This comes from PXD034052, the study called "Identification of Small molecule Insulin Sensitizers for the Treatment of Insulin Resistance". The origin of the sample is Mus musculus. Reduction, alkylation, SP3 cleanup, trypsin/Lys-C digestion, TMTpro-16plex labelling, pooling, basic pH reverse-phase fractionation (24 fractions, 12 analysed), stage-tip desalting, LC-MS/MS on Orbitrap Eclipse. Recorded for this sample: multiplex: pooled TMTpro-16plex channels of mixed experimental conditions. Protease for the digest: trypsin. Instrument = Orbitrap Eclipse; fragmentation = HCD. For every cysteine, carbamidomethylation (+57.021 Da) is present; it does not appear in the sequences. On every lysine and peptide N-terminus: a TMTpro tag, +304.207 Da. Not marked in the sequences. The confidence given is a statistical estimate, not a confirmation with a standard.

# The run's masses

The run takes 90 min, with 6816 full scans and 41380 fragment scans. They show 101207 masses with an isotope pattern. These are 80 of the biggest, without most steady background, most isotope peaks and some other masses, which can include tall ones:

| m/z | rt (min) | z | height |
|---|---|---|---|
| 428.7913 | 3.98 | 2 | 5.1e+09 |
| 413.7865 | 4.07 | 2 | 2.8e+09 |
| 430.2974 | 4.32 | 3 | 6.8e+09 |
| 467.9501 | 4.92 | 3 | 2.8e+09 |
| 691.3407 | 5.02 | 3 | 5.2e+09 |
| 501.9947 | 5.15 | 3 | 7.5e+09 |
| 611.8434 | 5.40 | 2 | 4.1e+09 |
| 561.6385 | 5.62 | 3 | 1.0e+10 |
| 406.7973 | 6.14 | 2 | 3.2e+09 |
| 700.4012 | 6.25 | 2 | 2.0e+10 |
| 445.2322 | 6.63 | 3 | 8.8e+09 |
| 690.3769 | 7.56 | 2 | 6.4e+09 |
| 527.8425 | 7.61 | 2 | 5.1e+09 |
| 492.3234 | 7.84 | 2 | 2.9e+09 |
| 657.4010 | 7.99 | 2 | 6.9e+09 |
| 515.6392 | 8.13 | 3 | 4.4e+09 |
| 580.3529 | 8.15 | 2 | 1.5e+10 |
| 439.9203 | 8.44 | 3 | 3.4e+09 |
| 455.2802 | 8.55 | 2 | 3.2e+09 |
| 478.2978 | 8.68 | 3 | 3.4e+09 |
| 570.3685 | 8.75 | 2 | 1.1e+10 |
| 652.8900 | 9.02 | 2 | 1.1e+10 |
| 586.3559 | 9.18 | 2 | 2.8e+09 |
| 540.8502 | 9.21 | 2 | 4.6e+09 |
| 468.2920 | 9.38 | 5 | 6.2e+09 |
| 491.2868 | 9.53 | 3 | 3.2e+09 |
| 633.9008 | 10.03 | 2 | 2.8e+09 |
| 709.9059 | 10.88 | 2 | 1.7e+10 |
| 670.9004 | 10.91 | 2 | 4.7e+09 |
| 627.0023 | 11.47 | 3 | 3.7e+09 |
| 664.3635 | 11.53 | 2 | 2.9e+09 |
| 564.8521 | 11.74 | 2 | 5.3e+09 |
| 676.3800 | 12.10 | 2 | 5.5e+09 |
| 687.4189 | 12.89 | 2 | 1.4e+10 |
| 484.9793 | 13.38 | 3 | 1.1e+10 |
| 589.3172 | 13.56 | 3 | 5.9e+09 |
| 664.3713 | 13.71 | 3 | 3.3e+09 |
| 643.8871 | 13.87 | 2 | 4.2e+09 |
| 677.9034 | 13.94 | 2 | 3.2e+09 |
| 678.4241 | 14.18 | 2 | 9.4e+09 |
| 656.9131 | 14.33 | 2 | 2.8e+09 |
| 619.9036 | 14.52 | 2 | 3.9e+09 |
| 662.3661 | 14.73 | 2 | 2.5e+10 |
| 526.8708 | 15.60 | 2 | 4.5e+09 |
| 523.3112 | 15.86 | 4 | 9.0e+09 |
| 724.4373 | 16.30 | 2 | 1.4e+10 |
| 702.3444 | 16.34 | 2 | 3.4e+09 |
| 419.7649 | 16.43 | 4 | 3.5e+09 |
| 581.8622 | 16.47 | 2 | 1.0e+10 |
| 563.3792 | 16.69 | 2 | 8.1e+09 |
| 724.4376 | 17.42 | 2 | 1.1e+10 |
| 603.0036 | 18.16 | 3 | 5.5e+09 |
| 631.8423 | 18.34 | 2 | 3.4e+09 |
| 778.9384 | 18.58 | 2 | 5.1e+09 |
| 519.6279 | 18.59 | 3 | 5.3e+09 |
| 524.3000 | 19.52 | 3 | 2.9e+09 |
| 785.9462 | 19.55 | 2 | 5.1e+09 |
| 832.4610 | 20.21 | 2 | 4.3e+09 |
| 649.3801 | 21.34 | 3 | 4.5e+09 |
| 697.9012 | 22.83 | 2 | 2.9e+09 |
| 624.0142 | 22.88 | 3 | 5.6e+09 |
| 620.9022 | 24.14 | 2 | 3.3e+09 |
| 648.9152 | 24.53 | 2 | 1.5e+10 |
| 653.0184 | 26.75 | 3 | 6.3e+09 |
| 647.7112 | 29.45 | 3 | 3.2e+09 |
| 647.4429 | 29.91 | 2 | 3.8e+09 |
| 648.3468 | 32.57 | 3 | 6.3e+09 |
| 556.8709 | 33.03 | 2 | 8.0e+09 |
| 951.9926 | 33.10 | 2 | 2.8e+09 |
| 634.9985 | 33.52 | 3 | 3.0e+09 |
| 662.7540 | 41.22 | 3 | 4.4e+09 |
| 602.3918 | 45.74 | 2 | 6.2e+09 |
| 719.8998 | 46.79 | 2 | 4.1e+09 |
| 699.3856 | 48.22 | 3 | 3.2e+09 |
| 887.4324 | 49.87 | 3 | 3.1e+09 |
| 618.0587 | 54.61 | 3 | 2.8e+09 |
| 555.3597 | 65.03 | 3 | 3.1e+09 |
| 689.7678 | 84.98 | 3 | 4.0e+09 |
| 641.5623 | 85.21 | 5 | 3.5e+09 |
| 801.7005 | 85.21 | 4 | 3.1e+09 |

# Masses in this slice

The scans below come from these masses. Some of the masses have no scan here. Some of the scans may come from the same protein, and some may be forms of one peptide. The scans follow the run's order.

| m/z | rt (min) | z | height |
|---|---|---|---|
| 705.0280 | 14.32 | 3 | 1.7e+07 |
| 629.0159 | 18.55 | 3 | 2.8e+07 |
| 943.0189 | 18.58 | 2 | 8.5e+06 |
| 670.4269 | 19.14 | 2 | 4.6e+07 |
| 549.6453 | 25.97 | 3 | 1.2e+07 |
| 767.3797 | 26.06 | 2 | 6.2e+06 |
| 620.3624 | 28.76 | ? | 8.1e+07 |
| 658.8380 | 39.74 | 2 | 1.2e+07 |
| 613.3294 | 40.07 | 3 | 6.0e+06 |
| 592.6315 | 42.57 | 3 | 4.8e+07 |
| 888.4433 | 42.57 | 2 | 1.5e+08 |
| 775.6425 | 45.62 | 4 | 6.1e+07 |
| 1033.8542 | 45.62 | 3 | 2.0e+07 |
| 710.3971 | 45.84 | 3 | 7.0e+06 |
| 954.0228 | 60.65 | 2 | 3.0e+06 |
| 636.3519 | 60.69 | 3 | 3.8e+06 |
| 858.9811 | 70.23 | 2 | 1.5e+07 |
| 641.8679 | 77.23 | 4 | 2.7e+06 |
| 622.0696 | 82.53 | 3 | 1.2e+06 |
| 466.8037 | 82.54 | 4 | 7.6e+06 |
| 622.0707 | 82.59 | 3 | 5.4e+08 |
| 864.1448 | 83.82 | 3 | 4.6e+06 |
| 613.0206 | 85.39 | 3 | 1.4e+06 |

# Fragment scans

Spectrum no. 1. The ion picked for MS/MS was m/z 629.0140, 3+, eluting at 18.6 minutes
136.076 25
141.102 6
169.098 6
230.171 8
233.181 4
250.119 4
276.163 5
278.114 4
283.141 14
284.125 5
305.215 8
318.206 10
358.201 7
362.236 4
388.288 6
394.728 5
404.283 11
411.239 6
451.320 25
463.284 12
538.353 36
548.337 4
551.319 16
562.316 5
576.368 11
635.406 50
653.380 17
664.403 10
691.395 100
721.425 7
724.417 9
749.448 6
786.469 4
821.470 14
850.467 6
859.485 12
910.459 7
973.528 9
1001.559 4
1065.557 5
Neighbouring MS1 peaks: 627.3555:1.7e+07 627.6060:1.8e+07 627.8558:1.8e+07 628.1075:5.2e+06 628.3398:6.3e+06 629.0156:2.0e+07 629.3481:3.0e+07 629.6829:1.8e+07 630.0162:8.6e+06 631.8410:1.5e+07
What each peak is:
* 451.320 = y1
* 538.353 = y2
* 635.406 = y3
* 318.206 = y3^2
* 749.448 = y4
* 362.236 = b1
* 463.284 = b2
* 576.368 = b3
* 691.395 = b4
* 859.485 = b6
* 973.528 = b7
* 141.102 = PA-CO internal
* 169.098 = PA internal
* 250.119 = NY-CO internal
* 278.114 = NY internal
* 283.141 = PAN internal
* 284.125 = DPA internal
* 136.076 = immonium Y
* 305.215 = intact tag
Call: GTLDPANYNPSK
Certainty: 99%

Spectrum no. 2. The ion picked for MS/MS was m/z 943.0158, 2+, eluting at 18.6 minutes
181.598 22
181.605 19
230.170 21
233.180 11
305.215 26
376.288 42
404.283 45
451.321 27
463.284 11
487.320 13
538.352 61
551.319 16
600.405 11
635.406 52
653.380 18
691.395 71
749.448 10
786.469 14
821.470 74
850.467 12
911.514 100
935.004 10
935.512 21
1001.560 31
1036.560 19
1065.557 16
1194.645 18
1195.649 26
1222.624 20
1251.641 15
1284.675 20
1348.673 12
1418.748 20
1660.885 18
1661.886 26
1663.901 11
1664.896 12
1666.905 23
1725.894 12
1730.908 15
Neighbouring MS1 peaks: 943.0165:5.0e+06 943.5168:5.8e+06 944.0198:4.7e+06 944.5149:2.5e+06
Same neutral mass as scan 1, in a different charge state and at about the same time. The peaks in common include that scan's b2, b4, y1, y2, y3 and y4.
What each peak is:
* 451.321 = y1
* 538.352 = y2
* 635.406 = y3
* 749.448 = y4
* 1194.645 = y8
* 463.284 = b2
* 691.395 = b4
* 305.215 = intact tag
* 1195.649 = y8+i
Call: GTLDPANYNPSK
Certainty: 90%

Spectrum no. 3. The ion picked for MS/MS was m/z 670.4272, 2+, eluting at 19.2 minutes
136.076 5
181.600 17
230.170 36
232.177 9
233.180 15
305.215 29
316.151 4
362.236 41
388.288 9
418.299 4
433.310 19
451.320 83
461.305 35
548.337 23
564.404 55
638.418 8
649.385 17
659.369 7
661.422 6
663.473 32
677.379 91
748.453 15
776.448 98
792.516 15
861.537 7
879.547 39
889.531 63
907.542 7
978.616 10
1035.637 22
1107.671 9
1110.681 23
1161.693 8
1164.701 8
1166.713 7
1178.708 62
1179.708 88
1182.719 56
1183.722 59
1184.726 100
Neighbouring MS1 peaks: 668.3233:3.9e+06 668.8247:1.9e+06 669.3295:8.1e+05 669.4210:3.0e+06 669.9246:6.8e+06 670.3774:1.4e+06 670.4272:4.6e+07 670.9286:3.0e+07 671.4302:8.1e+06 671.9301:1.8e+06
What each peak is:
* 451.320 = y1
* 564.404 = y2
* 663.473 = y3
* 792.516 = y4
* 879.547 = y5
* 978.616 = y6
* 362.236 = b1
* 461.305 = b2
* 548.337 = b3
* 677.379 = b4
* 776.448 = b5
* 889.531 = b6
* 861.537 = y5-H2O
* 659.369 = b4-H2O
* 433.310 = a2
* 649.385 = a4
* 748.453 = a5
* 661.422 = prec-H2O^2
* 316.151 = VSE internal
* 305.215 = intact tag
Call: GVSEVLK
Certainty: 85%
Other contenders: GVSEVIK (confidence 5%)

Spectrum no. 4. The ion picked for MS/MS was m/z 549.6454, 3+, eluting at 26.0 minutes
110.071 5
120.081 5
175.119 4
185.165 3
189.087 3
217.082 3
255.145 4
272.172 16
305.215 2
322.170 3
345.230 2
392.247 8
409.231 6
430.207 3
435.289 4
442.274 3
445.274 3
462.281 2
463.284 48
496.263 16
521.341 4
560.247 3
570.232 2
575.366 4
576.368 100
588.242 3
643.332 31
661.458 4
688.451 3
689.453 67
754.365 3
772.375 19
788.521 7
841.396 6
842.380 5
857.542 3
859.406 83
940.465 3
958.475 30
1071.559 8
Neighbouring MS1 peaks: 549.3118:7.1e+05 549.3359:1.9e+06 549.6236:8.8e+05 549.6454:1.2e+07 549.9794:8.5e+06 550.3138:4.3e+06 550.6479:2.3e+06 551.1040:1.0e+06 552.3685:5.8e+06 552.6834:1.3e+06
What each peak is:
* 175.119 = y1
* 272.172 = y2
* 409.231 = y3
* 496.263 = y4
* 643.332 = y5
* 322.170 = y5^2
* 772.375 = y6
* 859.406 = y7
* 430.207 = y7^2
* 958.475 = y8
* 1071.559 = y9
* 392.247 = b1
* 463.284 = b2
* 576.368 = b3
* 689.453 = b4
* 788.521 = b5
* 255.145 = y2-NH3
* 754.365 = y6-H2O
* 841.396 = y7-H2O
* 842.380 = y7-NH3
* 940.465 = y8-H2O
* 445.274 = b2-H2O
* 857.542 = b6-H2O
* 435.289 = a2
* 661.458 = a4
* 189.087 = SE-CO internal
* 217.082 = SE internal
* 110.071 = immonium H
* 120.081 = immonium F
* 305.215 = intact tag
Call: SAILVSEFSHPR
Certainty: 99%

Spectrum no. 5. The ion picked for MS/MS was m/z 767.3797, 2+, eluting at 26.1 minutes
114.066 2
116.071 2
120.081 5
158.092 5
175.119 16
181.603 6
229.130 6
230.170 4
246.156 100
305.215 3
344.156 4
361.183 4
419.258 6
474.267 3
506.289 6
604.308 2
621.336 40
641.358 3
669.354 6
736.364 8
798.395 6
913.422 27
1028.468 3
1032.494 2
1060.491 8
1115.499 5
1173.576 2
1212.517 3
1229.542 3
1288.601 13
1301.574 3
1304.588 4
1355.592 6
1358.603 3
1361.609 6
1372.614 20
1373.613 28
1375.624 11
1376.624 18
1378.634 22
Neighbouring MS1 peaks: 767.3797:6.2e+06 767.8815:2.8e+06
What each peak is:
* 175.119 = y1
* 246.156 = y2
* 361.183 = y3
* 474.267 = y4
* 621.336 = y5
* 736.364 = y6
* 1028.468 = y8
* 1115.499 = y9
* 419.258 = b1
* 506.289 = b2
* 669.354 = b3
* 798.395 = b4
* 913.422 = b5
* 1060.491 = b6
* 1173.576 = b7
* 1288.601 = b8
* 158.092 = y1-NH3
* 229.130 = y2-NH3
* 344.156 = y3-NH3
* 604.308 = y5-NH3
* 641.358 = a3
* 1032.494 = a6
* 120.081 = immonium F
* 305.215 = intact tag
Call: NSYEDFLDAR
Certainty: 99%

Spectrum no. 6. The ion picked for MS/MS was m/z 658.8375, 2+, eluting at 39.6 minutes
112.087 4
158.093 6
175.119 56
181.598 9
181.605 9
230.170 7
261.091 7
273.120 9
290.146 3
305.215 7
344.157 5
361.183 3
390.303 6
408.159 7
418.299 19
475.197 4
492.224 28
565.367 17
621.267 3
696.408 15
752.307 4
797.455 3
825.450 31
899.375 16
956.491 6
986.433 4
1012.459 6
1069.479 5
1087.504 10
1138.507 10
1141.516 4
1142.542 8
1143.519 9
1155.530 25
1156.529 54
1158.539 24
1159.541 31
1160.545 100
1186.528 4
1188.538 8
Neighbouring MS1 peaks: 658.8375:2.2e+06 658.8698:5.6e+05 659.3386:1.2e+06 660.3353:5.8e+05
What each peak is:
* 175.119 = y1
* 290.146 = y2
* 361.183 = y3
* 492.224 = y4
* 621.267 = y5
* 752.307 = y6
* 899.375 = y7
* 418.299 = b1
* 565.367 = b2
* 696.408 = b3
* 825.450 = b4
* 956.491 = b5
* 158.093 = y1-NH3
* 273.120 = y2-NH3
* 344.157 = y3-NH3
* 475.197 = y4-NH3
* 390.303 = a1
* 797.455 = a4
* 261.091 = ME internal
* 408.159 = FME internal
* 112.087 = immonium R-NH3
* 305.215 = intact tag
Call: LFMEMADR
Certainty: 99%

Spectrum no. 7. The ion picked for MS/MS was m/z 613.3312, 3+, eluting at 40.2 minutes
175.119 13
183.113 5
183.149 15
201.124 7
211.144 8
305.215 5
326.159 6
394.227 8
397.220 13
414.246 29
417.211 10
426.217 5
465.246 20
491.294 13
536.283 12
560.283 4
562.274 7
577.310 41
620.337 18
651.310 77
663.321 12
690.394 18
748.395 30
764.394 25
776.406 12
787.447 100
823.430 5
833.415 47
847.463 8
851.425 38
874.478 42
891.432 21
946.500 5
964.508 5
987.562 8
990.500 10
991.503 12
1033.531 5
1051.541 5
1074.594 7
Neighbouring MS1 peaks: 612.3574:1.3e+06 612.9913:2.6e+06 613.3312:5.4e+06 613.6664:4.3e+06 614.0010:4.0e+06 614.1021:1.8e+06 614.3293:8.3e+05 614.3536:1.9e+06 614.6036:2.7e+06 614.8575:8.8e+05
What each peak is:
* 175.119 = y1
* 414.246 = y4
* 577.310 = y5
* 690.394 = y6
* 787.447 = y7
* 394.227 = y7^2
* 874.478 = y8
* 987.562 = y9
* 1074.594 = y10
* 465.246 = b1
* 536.283 = b2
* 651.310 = b3
* 764.394 = b4
* 851.425 = b5
* 964.508 = b6
* 1051.541 = b7
* 397.220 = y4-NH3
* 560.283 = y5-NH3
* 833.415 = b5-H2O
* 946.500 = b6-H2O
* 1033.531 = b7-H2O
* 823.430 = a5
* 183.113 = LS-H2O internal
* 183.149 = PI-CO internal
* 201.124 = LS internal
* 211.144 = PI internal
* 305.215 = intact tag
Call: CADLSLSPIYPAAR
Certainty: 99%
Probably mixed in: WEQVVDLTYSHR, 3+, precursor 612.99. Ions: y4 562.274, b2 620.337, y5 663.321, b3 748.395, y6 776.406, b4 847.463, y7 891.432, y8 990.500

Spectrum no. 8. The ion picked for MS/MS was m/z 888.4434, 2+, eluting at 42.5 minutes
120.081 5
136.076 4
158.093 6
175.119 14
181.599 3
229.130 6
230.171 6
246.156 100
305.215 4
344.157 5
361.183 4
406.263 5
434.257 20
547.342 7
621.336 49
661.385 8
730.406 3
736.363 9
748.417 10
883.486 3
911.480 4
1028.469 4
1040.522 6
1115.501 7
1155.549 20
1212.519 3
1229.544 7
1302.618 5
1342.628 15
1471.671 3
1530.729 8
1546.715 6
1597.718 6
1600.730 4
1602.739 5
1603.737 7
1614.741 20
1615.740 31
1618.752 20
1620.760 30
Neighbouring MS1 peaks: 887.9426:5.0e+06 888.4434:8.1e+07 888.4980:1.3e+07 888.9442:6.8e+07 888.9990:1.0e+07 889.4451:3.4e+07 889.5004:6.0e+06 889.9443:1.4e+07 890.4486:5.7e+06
Against scan 5, this peptide measures about 242.13 Da heavier. Shared peaks include that scan's y1, y2, y3, y5, y6, y8 and y9. Shifted by that mass: that scan's b1 to 661.385 (b3 here), b2 to 748.417 (b4 here), b3 to 911.480 (b5 here), b4 to 1040.522 (b6 here), b5 to 1155.549 (b7 here).
What each peak is:
* 175.119 = y1
* 246.156 = y2
* 361.183 = y3
* 621.336 = y5
* 736.363 = y6
* 1028.469 = y8
* 1115.501 = y9
* 1229.544 = y10
* 1342.628 = y11
* 434.257 = b1
* 547.342 = b2
* 661.385 = b3
* 748.417 = b4
* 911.480 = b5
* 1040.522 = b6
* 1155.549 = b7
* 1302.618 = b8
* 1530.729 = b10
* 158.093 = y1-NH3
* 229.130 = y2-NH3
* 344.157 = y3-NH3
* 1212.519 = y10-NH3
* 730.406 = b4-H2O
* 406.263 = a1
* 883.486 = a5
* 120.081 = immonium F
* 136.076 = immonium Y
* 305.215 = intact tag
Call: ELNSYEDFLDAR
Certainty: 99%

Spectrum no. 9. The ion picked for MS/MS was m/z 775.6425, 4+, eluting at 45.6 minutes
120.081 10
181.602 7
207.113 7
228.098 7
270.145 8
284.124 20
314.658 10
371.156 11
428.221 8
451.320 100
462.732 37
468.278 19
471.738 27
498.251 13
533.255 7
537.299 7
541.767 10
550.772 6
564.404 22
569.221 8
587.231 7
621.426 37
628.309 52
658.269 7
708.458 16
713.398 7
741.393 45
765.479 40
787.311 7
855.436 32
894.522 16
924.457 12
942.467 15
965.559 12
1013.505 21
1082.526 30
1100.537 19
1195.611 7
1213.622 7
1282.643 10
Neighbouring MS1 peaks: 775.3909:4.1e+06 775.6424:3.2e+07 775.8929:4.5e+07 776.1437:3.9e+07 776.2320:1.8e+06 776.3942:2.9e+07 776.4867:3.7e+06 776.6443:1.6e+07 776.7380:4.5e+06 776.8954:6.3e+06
What each peak is:
* 451.320 = y1
* 564.404 = y2
* 621.426 = y3
* 708.458 = y4
* 765.479 = y5
* 894.522 = y6
* 965.559 = y7
* 468.278 = b1
* 628.309 = b2
* 741.393 = b3
* 855.436 = b4
* 942.467 = b5
* 1013.505 = b6
* 1100.537 = b7
* 1213.622 = b8
* 924.457 = b5-H2O
* 1082.526 = b7-H2O
* 1195.611 = b8-H2O
* 1282.643 = b9-H2O
* 713.398 = a3
* 270.145 = TPA internal
* 284.124 = PAD internal
* 371.156 = PADS internal
* 587.231 = PADSSE internal
* 120.081 = immonium F
Call: YCINSASLSFTPADSSEAEGSGIK
Certainty: 99%

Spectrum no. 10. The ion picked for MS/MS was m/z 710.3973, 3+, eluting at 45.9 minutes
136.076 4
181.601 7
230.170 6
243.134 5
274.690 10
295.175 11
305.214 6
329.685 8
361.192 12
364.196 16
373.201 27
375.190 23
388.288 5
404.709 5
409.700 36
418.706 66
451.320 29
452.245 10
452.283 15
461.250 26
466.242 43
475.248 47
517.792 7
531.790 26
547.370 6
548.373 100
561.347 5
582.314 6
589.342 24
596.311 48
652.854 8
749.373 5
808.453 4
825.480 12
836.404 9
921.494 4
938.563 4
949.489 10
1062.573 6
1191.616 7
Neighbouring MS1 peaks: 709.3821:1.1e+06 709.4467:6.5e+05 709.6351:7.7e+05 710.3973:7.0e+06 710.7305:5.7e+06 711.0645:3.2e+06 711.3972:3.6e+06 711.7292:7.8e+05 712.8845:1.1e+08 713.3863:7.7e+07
What each peak is:
* 451.320 = y1
* 548.373 = y2
* 274.690 = y2^2
* 825.480 = y4
* 938.563 = y5
* 452.283 = b1
* 589.342 = b2
* 295.175 = b2^2
* 749.373 = b3
* 375.190 = b3^2
* 836.404 = b4
* 418.706 = b4^2
* 949.489 = b5
* 475.248 = b5^2
* 1062.573 = b6
* 531.790 = b6^2
* 1191.616 = b7
* 596.311 = b7^2
* 652.854 = b8^2
* 808.453 = y4-NH3
* 409.700 = b4-H2O^2
* 466.242 = b5-H2O^2
* 561.347 = a2
* 921.494 = a5
* 243.134 = LE internal
* 136.076 = immonium Y
* 305.214 = intact tag
Call: FHCSLLELNYPK
Certainty: 99%

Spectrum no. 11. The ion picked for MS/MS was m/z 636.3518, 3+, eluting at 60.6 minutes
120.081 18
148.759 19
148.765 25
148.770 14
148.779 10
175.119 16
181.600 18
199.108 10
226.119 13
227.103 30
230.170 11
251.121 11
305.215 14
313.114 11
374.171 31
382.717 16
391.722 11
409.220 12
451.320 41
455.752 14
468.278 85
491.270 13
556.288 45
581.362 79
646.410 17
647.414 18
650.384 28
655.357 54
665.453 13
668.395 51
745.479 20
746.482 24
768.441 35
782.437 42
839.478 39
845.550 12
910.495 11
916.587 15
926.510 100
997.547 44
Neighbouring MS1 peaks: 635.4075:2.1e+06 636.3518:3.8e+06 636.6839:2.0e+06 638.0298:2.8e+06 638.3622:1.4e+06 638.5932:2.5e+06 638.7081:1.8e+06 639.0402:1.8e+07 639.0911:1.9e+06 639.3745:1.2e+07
What each peak is:
* 175.119 = y1
* 409.220 = y3
* 556.288 = y4
* 655.357 = y5
* 768.441 = y6
* 839.478 = y7
* 926.510 = y8
* 997.547 = y9
* 468.278 = b1
* 581.362 = b2
* 668.395 = b3
* 782.437 = b4
* 910.495 = b5
* 650.384 = b3-H2O
* 120.081 = immonium F
* 305.215 = intact tag
Call: YLSNQASALVFFSR
Certainty: 99%

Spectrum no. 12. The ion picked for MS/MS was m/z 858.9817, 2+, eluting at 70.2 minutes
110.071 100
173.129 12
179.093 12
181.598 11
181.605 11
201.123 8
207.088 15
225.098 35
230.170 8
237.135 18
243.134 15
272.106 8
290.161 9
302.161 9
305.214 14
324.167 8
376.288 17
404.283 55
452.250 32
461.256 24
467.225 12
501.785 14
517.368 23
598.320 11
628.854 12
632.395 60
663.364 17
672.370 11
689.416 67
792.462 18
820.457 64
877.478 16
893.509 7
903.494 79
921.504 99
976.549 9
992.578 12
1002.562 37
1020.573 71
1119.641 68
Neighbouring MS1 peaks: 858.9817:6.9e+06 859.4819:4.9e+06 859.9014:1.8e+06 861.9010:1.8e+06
What each peak is:
* 461.256 = y4
* 598.320 = y5
* 404.283 = b1
* 517.368 = b2
* 632.395 = b3
* 689.416 = b4
* 820.457 = b5
* 921.504 = b6
* 1020.573 = b7
* 1119.641 = b8
* 628.854 = b9^2
* 672.370 = b10^2
* 243.134 = y2-H2O
* 903.494 = b6-H2O
* 1002.562 = b7-H2O
* 663.364 = b10-H2O^2
* 376.288 = a1
* 792.462 = a5
* 893.509 = a6
* 992.578 = a7
* 173.129 = TV-CO internal
* 201.123 = TV internal
* 207.088 = HS-H2O internal
* 225.098 = HS internal
* 237.135 = VH internal
* 324.167 = VHS internal
* 467.225 = HSIE internal
* 110.071 = immonium H
* 305.214 = intact tag
Call: VLDGMTVVHSIEL
Certainty: 99%

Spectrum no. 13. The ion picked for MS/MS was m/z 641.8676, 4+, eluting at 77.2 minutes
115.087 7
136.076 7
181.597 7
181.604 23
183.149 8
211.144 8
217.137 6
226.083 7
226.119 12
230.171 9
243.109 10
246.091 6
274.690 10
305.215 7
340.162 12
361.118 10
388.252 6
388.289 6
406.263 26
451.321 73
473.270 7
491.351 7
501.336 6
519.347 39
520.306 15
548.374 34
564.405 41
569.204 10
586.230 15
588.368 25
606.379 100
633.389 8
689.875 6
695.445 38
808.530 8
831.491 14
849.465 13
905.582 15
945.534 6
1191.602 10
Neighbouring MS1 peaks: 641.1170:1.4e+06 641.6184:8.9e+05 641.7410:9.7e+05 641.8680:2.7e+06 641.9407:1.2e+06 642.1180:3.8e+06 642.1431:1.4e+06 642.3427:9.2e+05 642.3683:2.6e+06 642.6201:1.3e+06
What each peak is:
* 451.321 = y1
* 564.405 = y2
* 695.445 = y3
* 808.530 = y4
* 905.582 = y5
* 406.263 = b1
* 519.347 = b2
* 606.379 = b3
* 831.491 = b5
* 945.534 = b6
* 1191.602 = b8
* 501.336 = b2-H2O
* 588.368 = b3-H2O
* 491.351 = a2
* 183.149 = PL-CO internal
* 211.144 = PL internal
* 226.119 = PQ internal
* 243.109 = QN internal
* 246.091 = NM internal
* 340.162 = PQN internal
* 361.118 = NMD internal
* 586.230 = PQNMD internal
* 305.215 = intact tag
Call: TISPQNMDILQNPLMIK
Certainty: 99%

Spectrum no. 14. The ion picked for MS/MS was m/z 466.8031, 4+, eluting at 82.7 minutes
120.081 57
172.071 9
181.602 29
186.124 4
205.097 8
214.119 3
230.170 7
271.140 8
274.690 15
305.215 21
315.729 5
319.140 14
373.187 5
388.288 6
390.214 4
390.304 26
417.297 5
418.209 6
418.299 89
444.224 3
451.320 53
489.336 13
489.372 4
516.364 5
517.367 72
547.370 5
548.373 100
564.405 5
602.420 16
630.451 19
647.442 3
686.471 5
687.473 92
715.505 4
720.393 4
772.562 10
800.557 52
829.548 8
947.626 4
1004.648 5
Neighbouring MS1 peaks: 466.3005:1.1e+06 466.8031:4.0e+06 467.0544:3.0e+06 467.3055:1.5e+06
What each peak is:
* 451.320 = y1
* 548.373 = y2
* 274.690 = y2^2
* 647.442 = y3
* 418.299 = b1
* 517.367 = b2
* 630.451 = b3
* 687.473 = b4
* 800.557 = b5
* 947.626 = b6
* 1004.648 = b7
* 390.304 = a1
* 489.372 = a2
* 772.562 = a5
* 172.071 = GN internal
* 186.124 = NV-CO internal
* 205.097 = FG internal
* 214.119 = NV internal
* 271.140 = GNV internal
* 319.140 = FGN internal
* 418.209 = FGNV internal
* 120.081 = immonium F
* 305.215 = intact tag
Call: IVIGLFGNVVPK
Certainty: 99%

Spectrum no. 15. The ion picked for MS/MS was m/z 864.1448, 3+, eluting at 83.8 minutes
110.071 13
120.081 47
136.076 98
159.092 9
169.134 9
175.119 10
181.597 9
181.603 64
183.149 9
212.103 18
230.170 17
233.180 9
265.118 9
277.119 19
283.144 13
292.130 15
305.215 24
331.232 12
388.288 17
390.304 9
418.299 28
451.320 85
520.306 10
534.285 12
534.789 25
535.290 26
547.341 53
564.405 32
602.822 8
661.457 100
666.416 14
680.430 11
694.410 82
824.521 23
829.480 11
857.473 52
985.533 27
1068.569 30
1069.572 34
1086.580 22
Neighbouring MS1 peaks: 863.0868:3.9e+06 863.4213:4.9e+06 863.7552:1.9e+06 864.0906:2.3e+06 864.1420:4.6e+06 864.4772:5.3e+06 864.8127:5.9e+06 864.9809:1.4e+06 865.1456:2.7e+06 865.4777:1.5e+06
What each peak is:
* 451.320 = y1
* 564.405 = y2
* 661.457 = y3
* 331.232 = y3^2
* 824.521 = y4
* 418.299 = b1
* 547.341 = b2
* 694.410 = b3
* 857.473 = b4
* 985.533 = b5
* 1086.580 = b6
* 1068.569 = b6-H2O
* 390.304 = a1
* 666.416 = a3
* 829.480 = a4
* 265.118 = TY internal
* 277.119 = EF internal
* 292.130 = YQ internal
* 120.081 = immonium F
* 136.076 = immonium Y
* 305.215 = intact tag
* 1069.572 = b6-H2O+i
Call: LEFYQTYFEIQYPLK
Certainty: 99%

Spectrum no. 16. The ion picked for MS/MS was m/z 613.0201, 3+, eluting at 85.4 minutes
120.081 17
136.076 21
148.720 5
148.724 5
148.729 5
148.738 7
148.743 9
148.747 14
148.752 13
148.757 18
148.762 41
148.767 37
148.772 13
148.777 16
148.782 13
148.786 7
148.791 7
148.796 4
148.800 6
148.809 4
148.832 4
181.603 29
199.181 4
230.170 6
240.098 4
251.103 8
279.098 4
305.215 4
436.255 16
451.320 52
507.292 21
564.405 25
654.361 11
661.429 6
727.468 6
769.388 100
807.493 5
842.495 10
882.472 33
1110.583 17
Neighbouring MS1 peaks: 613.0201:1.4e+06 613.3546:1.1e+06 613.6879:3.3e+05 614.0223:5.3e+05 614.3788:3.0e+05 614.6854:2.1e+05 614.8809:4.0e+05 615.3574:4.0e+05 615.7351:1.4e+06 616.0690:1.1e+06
What each peak is:
* 451.320 = y1
* 564.405 = y2
* 727.468 = y3
* 842.495 = y4
* 436.255 = b1
* 507.292 = b2
* 654.361 = b3
* 769.388 = b4
* 882.472 = b5
* 1110.583 = b7
* 251.103 = DY-CO internal
* 279.098 = DY internal
* 120.081 = immonium F
* 136.076 = immonium Y
* 305.215 = intact tag
Call: MAFDLIDYLK
Certainty: 99%

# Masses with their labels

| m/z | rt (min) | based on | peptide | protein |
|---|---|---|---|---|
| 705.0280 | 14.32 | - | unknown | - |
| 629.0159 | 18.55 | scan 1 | GTLDPANYNPSK | Lig1 |
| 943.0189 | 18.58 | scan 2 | GTLDPANYNPSK | Lig1 |
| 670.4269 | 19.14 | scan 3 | GVSEVLK | Lig1 (or a close relative) |
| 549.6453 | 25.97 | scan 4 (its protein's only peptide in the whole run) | SAILVSEFSHPR | Fut10 (rests on one peptide) |
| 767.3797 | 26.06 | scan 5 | NSYEDFLDAR | Lnpep |
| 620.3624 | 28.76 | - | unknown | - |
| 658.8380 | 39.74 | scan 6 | LFMEMADR | Naga |
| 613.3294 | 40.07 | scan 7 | CADLSLSPIYPAAR | Lig1 |
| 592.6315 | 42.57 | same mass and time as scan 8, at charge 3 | ELNSYEDFLDAR | Lnpep |
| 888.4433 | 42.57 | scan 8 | ELNSYEDFLDAR | Lnpep |
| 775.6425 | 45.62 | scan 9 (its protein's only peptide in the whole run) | YCINSASLSFTPADSSEAEGSGIK | Msrb3 (rests on one peptide) |
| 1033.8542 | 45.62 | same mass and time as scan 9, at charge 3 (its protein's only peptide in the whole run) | YCINSASLSFTPADSSEAEGSGIK | Msrb3 (rests on one peptide) |
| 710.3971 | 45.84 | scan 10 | FHCSLLELNYPK | Naga |
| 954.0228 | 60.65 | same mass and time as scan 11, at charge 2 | YLSNQASALVFFSR | Naga |
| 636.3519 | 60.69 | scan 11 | YLSNQASALVFFSR | Naga |
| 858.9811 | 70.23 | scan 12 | VLDGMTVVHSIEL | Ppic |
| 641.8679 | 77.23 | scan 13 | TISPQNMDILQNPLMIK | Naga |
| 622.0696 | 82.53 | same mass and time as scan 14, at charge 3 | IVIGLFGNVVPK | Ppic |
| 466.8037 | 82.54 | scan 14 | IVIGLFGNVVPK | Ppic |
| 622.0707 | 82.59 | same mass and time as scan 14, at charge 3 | IVIGLFGNVVPK | Ppic |
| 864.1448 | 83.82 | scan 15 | LEFYQTYFEIQYPLK | Lnpep |
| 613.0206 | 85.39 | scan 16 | MAFDLIDYLK | Lnpep |

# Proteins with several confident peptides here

- Scans 1, 2, 3 and 7: 3 peptides of DNA ligase 1 (Lig1, P37913). These scans cover residues 257-268, 548-554 and 844-857 of its 916 residues. 1 of the peptides could also come from a close relative.
- Scans 5, 8, 15 and 16: 4 peptides of Leucyl-cystinyl aminopeptidase (Lnpep, Q8C129). These scans cover residues 401-415, 504-515 and 748-757 of its 1025 residues.
- Scans 6, 10, 11 and 13: 4 peptides of Alpha-N-acetylgalactosaminidase (Naga, Q9QWR8). These scans cover residues 54-61, 288-304, 330-343 and 351-362 of its 415 residues.
- Scans 12 and 14: 2 peptides of Peptidyl-prolyl cis-trans isomerase C (Ppic, P30412). These scans cover residues 54-65 and 166-178 of its 212 residues.